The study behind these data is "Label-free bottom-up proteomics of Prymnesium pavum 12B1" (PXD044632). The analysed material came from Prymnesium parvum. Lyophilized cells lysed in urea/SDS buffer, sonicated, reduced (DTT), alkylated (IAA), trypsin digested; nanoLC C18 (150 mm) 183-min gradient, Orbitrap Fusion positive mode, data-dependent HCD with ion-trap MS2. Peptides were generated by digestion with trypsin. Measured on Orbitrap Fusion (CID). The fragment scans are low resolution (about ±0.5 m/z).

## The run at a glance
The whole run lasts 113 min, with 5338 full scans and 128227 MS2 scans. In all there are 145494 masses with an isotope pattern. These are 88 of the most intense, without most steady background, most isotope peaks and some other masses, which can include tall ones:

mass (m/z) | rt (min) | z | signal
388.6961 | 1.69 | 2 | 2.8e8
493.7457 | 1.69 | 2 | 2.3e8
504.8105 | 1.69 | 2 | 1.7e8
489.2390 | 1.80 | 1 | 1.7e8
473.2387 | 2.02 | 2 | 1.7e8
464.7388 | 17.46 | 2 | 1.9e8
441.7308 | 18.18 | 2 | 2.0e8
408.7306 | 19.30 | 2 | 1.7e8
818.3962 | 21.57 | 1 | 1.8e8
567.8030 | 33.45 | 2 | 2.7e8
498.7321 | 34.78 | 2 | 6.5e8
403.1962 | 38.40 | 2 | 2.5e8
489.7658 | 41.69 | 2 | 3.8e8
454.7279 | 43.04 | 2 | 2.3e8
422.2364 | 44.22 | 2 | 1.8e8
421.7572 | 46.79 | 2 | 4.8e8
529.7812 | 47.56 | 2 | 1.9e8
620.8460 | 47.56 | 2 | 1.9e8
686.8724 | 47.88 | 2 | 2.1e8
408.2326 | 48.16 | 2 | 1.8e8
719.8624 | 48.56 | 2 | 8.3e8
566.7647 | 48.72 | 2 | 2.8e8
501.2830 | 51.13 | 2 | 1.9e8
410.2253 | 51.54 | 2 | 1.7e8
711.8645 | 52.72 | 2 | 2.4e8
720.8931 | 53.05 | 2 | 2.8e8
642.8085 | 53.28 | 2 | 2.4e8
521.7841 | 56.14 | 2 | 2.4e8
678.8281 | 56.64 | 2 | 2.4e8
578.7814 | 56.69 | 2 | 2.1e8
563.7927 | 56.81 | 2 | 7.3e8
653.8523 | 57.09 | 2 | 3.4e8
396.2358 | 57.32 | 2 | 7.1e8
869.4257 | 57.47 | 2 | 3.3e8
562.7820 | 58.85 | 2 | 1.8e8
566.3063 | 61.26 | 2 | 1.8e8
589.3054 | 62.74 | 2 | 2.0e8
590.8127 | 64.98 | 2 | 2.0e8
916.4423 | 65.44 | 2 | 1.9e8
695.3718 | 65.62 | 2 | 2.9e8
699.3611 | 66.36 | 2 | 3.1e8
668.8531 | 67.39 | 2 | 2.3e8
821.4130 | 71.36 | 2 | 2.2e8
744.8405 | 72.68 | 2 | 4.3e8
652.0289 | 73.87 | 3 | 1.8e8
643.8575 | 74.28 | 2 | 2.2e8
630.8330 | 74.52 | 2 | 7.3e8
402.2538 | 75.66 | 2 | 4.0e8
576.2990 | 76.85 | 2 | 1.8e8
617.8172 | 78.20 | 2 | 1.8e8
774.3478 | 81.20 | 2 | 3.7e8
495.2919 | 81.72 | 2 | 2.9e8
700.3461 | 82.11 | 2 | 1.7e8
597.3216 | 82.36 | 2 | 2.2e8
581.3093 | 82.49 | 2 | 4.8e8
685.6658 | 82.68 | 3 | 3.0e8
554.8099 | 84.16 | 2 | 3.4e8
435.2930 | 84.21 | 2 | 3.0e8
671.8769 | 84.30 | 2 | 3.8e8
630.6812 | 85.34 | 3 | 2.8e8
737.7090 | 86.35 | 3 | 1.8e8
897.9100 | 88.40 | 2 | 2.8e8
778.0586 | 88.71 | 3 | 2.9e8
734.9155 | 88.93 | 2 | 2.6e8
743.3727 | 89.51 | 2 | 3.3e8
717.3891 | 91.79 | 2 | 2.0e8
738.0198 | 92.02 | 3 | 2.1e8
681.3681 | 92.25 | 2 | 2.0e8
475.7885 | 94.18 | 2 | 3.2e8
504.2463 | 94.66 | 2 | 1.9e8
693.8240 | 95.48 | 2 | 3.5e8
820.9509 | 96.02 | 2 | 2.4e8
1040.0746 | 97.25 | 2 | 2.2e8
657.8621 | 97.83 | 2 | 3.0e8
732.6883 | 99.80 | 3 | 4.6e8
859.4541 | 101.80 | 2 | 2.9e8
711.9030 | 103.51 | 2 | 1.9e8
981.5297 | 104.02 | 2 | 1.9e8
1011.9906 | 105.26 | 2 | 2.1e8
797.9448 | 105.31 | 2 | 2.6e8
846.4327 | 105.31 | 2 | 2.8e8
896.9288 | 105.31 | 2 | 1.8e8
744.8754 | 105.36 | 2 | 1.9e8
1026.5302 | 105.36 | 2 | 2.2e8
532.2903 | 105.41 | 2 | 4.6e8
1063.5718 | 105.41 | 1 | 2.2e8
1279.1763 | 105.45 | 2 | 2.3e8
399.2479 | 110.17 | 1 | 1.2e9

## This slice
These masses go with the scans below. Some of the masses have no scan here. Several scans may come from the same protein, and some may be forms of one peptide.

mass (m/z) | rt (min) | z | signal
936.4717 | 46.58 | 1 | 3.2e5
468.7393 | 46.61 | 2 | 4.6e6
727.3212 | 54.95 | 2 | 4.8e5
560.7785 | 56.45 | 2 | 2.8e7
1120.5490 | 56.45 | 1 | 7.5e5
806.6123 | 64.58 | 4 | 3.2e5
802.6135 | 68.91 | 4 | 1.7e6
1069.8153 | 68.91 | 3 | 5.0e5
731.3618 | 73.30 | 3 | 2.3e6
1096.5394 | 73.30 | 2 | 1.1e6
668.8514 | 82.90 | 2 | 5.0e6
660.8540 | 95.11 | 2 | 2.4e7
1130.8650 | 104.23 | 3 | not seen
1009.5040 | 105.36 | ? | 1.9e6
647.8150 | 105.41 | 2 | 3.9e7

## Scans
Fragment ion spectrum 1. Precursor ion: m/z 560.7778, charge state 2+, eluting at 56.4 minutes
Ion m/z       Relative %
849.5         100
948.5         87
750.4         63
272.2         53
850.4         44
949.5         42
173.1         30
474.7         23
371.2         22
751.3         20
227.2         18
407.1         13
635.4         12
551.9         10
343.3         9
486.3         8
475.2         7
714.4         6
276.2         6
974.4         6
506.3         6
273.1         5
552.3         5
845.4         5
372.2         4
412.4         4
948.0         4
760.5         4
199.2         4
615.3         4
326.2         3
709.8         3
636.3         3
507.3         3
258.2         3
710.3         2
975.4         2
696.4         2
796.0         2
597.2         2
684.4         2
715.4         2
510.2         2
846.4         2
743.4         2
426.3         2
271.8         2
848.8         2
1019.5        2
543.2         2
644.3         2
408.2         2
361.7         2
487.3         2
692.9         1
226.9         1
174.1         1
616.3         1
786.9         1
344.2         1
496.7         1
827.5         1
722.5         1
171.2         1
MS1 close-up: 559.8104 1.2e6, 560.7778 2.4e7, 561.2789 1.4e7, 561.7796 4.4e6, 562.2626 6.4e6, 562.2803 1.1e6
Fragment annotation:
m/z 276.2: y2
m/z 407.1: y3
m/z 506.3: y4
m/z 635.4: y5
m/z 750.4: y6
m/z 849.5: y7
m/z 948.5: y8
m/z 474.7: y8^2
m/z 173.1: b2
m/z 272.2: b3
m/z 371.2: b4
m/z 486.3: b5
m/z 615.3: b6
m/z 714.4: b7
m/z 845.4: b8
m/z 974.4: b9
m/z 258.2: y2-18
m/z 597.2: b6-18
m/z 696.4: b7-18
m/z 343.3: a4
m/z 551.9: prec-18^2
m/z 372.2: b4+i
m/z 408.2: y3+i
m/z 487.3: b5+i
m/z 507.3: y4+i
m/z 616.3: b6+i
m/z 636.3: y5+i
m/z 715.4: b7+i
m/z 751.3: y6+i
m/z 846.4: b8+i
m/z 850.4: y7+i
m/z 949.5: y8+i
m/z 975.4: b9+i
Proposed peptide: TAVVDEVMEK
Posterior probability: 99%

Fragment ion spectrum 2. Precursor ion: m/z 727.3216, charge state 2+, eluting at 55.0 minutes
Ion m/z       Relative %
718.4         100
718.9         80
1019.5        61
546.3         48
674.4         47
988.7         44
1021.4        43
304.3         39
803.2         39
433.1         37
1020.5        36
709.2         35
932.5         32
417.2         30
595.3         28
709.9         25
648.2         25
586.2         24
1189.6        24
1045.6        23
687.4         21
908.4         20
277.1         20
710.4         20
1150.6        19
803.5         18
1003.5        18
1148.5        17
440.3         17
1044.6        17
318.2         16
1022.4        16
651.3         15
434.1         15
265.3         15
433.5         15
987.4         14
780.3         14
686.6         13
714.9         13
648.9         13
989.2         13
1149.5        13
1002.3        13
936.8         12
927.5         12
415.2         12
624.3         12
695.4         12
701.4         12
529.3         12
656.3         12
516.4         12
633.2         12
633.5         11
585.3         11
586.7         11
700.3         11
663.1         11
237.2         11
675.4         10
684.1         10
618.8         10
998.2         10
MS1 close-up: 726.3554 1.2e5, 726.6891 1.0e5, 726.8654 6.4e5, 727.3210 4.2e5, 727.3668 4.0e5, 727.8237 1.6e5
Fragment annotation:
m/z 304.3: y2
m/z 433.1: y3
m/z 546.3: y4
m/z 674.4: y5
m/z 803.2: y6
m/z 932.5: y7
m/z 1019.5: y8
m/z 1148.5: y9
m/z 651.3: b6
m/z 780.3: b7
m/z 908.4: b8
m/z 1021.4: b9
m/z 1150.6: b10
m/z 415.2: y3-18
m/z 529.3: y4-17
m/z 417.2: b4-18
m/z 633.2: b6-18
m/z 1003.5: b9-18
m/z 718.4: prec-18^2
m/z 675.4: y5+i
m/z 1020.5: y8+i
m/z 1022.4: b9+i
m/z 1149.5: y9+i
Proposed peptide: GTFESEEQLEER
Posterior probability: 99%

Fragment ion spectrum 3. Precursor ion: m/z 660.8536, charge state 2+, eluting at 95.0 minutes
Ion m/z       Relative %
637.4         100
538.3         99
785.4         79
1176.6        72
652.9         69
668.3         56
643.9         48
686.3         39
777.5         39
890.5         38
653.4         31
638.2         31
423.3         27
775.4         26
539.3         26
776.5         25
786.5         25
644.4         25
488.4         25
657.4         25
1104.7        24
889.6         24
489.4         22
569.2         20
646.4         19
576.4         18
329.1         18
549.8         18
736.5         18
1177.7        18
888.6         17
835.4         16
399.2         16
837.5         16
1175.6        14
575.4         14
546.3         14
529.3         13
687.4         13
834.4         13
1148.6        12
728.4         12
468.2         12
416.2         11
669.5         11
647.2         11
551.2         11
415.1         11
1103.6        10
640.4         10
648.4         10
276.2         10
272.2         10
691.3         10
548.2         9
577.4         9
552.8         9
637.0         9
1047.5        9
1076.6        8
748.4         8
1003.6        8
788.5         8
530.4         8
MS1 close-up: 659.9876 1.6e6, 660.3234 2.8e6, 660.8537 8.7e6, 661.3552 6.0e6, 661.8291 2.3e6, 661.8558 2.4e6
Fragment annotation:
m/z 488.4: y4
m/z 575.4: y5
m/z 646.4: y6
m/z 775.4: y7
m/z 888.6: y8
m/z 546.3: b5
m/z 415.1: b4-18
m/z 657.4: b6-18
m/z 728.4: b7-18
Proposed peptide: SMTLLEASELVK
Posterior probability: 90%

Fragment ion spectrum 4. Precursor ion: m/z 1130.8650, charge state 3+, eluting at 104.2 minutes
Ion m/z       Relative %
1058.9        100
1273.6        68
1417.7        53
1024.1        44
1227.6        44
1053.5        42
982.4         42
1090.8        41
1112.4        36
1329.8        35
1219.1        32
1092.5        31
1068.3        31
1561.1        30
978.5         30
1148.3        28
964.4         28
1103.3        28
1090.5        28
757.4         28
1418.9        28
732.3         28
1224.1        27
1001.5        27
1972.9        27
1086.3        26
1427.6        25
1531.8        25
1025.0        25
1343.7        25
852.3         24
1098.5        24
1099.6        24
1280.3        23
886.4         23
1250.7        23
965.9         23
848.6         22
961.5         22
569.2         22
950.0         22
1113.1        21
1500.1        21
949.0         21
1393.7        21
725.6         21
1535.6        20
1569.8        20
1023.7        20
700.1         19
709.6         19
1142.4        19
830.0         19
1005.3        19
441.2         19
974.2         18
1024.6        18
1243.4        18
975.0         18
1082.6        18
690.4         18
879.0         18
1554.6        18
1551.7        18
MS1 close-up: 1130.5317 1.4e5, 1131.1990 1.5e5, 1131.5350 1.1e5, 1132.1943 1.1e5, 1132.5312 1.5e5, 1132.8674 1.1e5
Fragment annotation:
m/z 1090.5: y9
m/z 1417.7: y12
m/z 709.6: y12^2
m/z 1058.9: y18^2
m/z 1224.1: y21^2
m/z 1329.8: y24^2
m/z 732.3: b8
m/z 886.4: b10
m/z 1142.4: b13
m/z 1273.6: b14
m/z 1569.8: b17
m/z 1972.9: b20
m/z 1086.3: b22^2
m/z 1393.7: b27^2
m/z 965.9: y16-18^2
m/z 1001.5: y17-18^2
m/z 1418.9: y12+i
Proposed peptide: AAQPSYGGGPGAQMPAQQQFPTELM[Oxidation]LLQGDER isolated at M+1
Posterior probability: 90%

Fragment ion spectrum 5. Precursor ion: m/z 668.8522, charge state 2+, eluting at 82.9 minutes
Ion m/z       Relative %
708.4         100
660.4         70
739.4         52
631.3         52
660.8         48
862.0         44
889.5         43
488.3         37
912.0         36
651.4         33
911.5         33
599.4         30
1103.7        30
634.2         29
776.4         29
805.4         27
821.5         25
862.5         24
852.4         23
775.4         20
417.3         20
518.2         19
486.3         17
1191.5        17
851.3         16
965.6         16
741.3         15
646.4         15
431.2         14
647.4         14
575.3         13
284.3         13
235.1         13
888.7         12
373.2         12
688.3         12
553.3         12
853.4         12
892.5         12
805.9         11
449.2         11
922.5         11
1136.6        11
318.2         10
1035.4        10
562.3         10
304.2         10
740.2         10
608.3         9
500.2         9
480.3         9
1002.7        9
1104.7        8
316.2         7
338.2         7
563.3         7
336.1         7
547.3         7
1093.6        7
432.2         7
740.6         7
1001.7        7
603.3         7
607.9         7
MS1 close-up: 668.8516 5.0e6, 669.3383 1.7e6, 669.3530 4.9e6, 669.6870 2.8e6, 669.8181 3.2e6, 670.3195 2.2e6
Relative to scan 3, the neutral mass is about 16.00 Da heavier. The peaks in common include that scan's y4, y5, y6, y7 and y8. Shifted by that mass: that scan's b5 to 562.3.
Fragment annotation:
m/z 488.3: y4
m/z 575.3: y5
m/z 646.4: y6
m/z 775.4: y7
m/z 888.7: y8
m/z 1001.7: y9
m/z 235.1: b2
m/z 336.1: b3
m/z 449.2: b4
m/z 562.3: b5
m/z 318.2: b3-18
m/z 431.2: b4-18
m/z 660.8: prec-17^2
Proposed peptide: SM[Oxidation]TLLEASELVK
Posterior probability: 90%

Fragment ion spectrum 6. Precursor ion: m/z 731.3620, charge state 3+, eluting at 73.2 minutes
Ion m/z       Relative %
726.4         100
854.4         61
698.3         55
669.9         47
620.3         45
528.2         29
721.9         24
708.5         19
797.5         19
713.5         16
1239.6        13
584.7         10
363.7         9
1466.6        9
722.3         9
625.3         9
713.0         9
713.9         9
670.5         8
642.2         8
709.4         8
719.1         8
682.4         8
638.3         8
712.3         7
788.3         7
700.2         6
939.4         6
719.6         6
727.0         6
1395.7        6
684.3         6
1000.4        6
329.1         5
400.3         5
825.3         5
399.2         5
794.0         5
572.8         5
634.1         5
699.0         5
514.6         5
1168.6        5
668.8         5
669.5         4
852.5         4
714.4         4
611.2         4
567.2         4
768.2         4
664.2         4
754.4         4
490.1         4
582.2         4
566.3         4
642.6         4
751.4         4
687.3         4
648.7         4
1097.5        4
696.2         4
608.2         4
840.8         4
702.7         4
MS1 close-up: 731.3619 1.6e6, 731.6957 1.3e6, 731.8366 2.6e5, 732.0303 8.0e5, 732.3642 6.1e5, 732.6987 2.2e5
Fragment annotation:
m/z 726.4: y6
m/z 363.7: y6^2
m/z 797.5: y7
m/z 399.2: y7^2
m/z 400.3: b4
m/z 642.2: b6
m/z 1097.5: b11
m/z 1168.6: b12
m/z 584.7: b12^2
m/z 1239.6: b13
m/z 620.3: b13^2
m/z 1395.7: b15
m/z 698.3: b15^2
m/z 1466.6: b16
m/z 708.5: y6-18
m/z 722.3: b7-17
m/z 1000.4: b21-18^2
m/z 528.2: y4 or b5
m/z 625.3: b6-17 or y13-18^2
m/z 669.9: y14^2 or b14^2
m/z 854.4: y8 or b8
Proposed peptide: AAAWQNPDATAAAVGAPTPQQR
Posterior probability: 99%

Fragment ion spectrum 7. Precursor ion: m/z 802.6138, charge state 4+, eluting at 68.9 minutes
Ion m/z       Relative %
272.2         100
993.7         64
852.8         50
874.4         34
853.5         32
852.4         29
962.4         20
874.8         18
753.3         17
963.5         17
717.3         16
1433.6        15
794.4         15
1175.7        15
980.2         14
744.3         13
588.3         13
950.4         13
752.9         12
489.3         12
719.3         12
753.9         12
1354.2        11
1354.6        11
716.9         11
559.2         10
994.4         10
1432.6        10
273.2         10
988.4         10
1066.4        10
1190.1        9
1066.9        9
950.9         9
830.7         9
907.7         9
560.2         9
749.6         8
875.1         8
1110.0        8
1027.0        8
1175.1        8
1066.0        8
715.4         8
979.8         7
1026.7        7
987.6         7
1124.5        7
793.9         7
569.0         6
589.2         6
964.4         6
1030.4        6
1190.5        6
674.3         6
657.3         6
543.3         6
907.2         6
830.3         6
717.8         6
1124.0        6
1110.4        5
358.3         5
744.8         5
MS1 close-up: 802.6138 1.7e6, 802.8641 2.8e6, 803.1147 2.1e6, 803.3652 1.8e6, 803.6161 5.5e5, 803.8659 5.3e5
Fragment annotation:
m/z 272.2: y2
m/z 830.3: y8
m/z 852.8: y15^2
m/z 674.3: y18^3
m/z 717.3: y19^3
m/z 749.6: y20^3
m/z 830.7: y22^3
m/z 874.4: y23^3
m/z 950.4: y25^3
m/z 489.3: b4
m/z 588.3: b5
m/z 719.3: b6
m/z 962.4: b8
m/z 753.3: b13^2
m/z 1030.4: b18^2
m/z 715.4: y7-18
m/z 950.9: y17-18^2
m/z 1066.0: y19-18^2
m/z 589.2: b5+i
Proposed peptide: MVEEVMSRPETSQPDDQVYRPSMAGDPR
Posterior probability: 90%

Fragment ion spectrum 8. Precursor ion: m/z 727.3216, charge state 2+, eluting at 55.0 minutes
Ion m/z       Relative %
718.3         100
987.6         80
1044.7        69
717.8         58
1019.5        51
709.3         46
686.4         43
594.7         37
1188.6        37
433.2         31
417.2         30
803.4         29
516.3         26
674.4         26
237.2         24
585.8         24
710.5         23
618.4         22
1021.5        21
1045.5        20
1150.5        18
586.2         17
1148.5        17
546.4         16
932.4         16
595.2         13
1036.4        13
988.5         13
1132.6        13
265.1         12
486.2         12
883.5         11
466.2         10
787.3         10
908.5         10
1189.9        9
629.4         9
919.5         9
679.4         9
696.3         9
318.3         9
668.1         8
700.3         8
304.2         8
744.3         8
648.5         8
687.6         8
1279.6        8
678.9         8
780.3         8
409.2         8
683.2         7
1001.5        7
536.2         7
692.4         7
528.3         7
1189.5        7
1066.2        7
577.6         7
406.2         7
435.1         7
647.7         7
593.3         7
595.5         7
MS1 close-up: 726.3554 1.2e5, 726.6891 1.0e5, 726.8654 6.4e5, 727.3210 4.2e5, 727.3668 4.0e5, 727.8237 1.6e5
The same precursor as scan 2 and at about the same time. Shared peaks include scan 2's y2, y3, y4, y5, y6, y7, y8 and y9.
Fragment annotation:
m/z 304.2: y2
m/z 433.2: y3
m/z 546.4: y4
m/z 674.4: y5
m/z 803.4: y6
m/z 932.4: y7
m/z 1019.5: y8
m/z 1148.5: y9
m/z 648.5: y10^2
m/z 435.1: b4
m/z 780.3: b7
m/z 908.5: b8
m/z 1021.5: b9
m/z 1150.5: b10
m/z 1279.6: b11
m/z 528.3: y4-18
m/z 1001.5: y8-18
m/z 417.2: b4-18
m/z 1132.6: b10-18
m/z 718.3: prec-18^2
Proposed peptide: GTFESEEQLEER
Posterior probability: 99%

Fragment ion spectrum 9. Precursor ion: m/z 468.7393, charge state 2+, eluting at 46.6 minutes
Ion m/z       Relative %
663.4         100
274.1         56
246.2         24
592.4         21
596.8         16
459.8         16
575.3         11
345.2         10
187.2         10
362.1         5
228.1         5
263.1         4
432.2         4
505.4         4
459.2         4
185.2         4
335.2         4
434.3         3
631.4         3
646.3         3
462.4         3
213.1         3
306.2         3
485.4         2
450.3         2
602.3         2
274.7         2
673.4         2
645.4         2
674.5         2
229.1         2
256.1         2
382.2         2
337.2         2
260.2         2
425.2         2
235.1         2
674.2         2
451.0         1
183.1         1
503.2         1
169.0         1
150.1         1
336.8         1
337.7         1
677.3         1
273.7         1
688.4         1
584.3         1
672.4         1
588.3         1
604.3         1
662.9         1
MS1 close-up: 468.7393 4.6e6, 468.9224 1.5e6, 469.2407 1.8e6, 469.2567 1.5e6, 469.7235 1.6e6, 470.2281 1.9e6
Fragment annotation:
m/z 335.2: y3
m/z 434.3: y4
m/z 505.4: y5
m/z 592.4: y6
m/z 663.4: y7
m/z 274.1: b2
m/z 345.2: b3
m/z 432.2: b4
m/z 602.3: b6
m/z 575.3: y6-17
m/z 645.4: y7-18
m/z 646.3: y7-17
m/z 485.4: b5-18
m/z 246.2: a2
m/z 459.8: prec-18^2
Proposed peptide: SWASAVTSK
Posterior probability: 99%

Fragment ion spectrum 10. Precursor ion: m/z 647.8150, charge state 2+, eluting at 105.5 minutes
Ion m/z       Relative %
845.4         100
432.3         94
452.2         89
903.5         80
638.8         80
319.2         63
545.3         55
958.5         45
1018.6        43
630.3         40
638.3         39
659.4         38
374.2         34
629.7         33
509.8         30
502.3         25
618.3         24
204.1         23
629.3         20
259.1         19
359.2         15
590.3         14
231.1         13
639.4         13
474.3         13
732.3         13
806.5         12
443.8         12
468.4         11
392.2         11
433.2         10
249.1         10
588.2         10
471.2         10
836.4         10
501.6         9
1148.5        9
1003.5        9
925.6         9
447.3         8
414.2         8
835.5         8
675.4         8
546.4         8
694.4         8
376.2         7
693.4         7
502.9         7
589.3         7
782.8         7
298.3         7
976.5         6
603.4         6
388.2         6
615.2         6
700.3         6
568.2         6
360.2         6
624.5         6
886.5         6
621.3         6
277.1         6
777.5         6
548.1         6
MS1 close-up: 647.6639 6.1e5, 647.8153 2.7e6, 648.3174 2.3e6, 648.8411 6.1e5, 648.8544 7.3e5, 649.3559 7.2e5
Fragment annotation:
m/z 204.1: y2
m/z 319.2: y3
m/z 432.3: y4
m/z 545.3: y5
m/z 659.4: y6
m/z 806.5: y7
m/z 903.5: y8
m/z 452.2: y8^2
m/z 1018.6: y9
m/z 509.8: y9^2
m/z 277.1: b2
m/z 392.2: b3
m/z 976.5: b8
m/z 1148.5: b10
m/z 414.2: y4-18
m/z 886.5: y8-17
m/z 259.1: b2-18
m/z 374.2: b3-18
m/z 471.2: b4-18
m/z 618.3: b5-18
m/z 732.3: b6-18
m/z 845.4: b7-18
m/z 958.5: b8-18
m/z 249.1: a2
m/z 638.8: prec-18^2
m/z 433.2: y4+i
m/z 546.4: y5+i
Proposed peptide: EFDPFNLLDGK
Posterior probability: 99%

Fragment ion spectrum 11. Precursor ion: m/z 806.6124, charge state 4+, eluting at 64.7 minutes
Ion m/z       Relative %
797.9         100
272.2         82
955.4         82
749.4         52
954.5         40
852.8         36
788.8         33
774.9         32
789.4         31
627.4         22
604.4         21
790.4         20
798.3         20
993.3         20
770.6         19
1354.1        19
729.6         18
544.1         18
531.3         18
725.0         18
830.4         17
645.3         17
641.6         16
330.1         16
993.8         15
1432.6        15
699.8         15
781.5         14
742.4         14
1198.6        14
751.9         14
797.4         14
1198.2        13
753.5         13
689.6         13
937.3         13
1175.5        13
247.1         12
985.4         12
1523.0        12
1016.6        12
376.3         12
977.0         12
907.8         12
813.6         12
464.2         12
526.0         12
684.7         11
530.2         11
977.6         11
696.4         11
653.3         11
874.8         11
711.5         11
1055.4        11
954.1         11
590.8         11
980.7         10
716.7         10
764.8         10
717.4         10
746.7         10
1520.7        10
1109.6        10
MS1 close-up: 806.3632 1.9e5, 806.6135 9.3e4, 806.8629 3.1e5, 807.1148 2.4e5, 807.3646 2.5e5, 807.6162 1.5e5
Compared with scan 7, the neutral mass is about 15.99 Da heavier. Shared peaks include that scan's y2, y8, y15^2 and y20^3. Shifted by that mass: scan 7's b5 to 604.4.
Fragment annotation:
m/z 272.2: y2
m/z 830.4: y8
m/z 746.7: y13^2
m/z 852.8: y15^2
m/z 749.4: y20^3
m/z 993.3: y26^3
m/z 247.1: b2
m/z 376.3: b3
m/z 604.4: b5
m/z 653.3: b11^2
m/z 1520.7: b13
m/z 717.4: b6-18 or y19^3
Proposed peptide: M[Oxidation]VEEVMSRPETSQPDDQVYRPSMAGDPR
Posterior probability: 80%
Lower-ranked matches: MVEEVM[Oxidation]SRPETSQPDDQVYRPSMAGDPR [10%]

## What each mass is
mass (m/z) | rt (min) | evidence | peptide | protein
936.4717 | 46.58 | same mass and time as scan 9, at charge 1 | SWASAVTSK | PDZ domain-containing protein (A0AB34ITX8)
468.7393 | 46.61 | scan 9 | SWASAVTSK | PDZ domain-containing protein (A0AB34ITX8)
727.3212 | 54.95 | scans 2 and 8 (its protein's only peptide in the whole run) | GTFESEEQLEER | RRM domain-containing protein (A0AB34IZU7) (rests on one peptide)
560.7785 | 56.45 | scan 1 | TAVVDEVMEK | Uncharacterized protein (A0AB34JKY8)
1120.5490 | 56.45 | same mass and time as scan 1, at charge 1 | TAVVDEVMEK | Uncharacterized protein (A0AB34JKY8)
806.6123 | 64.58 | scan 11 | M[Oxidation]VEEVMSRPETSQPDDQVYRPSMAGDPR (site uncertain) | PDZ domain-containing protein (A0AB34ITX8)
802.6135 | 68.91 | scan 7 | MVEEVMSRPETSQPDDQVYRPSMAGDPR | PDZ domain-containing protein (A0AB34ITX8)
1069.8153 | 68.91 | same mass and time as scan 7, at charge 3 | MVEEVMSRPETSQPDDQVYRPSMAGDPR | PDZ domain-containing protein (A0AB34ITX8)
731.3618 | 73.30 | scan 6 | AAAWQNPDATAAAVGAPTPQQR | PDZ domain-containing protein (A0AB34ITX8)
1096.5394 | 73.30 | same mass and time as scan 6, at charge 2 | AAAWQNPDATAAAVGAPTPQQR | PDZ domain-containing protein (A0AB34ITX8)
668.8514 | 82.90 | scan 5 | SM[Oxidation]TLLEASELVK | Uncharacterized protein (A0AB34JKY8)
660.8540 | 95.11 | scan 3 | SMTLLEASELVK | Uncharacterized protein (A0AB34JKY8)
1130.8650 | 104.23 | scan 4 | AAQPSYGGGPGAQMPAQQQFPTELM[Oxidation]LLQGDER isolated at M+1 | PDZ domain-containing protein (A0AB34ITX8)
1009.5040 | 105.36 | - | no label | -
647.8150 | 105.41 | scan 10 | EFDPFNLLDGK | Uncharacterized protein (A0AB34IYP7)

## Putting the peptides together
- Scans 1, 3 and 5: 2 peptides of Uncharacterized protein (AB1Y20_021241, A0AB34JKY8). These scans cover residues 37-46 and 49-60 of its 167 residues.
- Scans 4, 6, 7, 9 and 11: 4 peptides of PDZ domain-containing protein (AB1Y20_008294, A0AB34ITX8). These scans cover residues 5-13, 318-339, 458-489 and 618-645 of its 718 residues.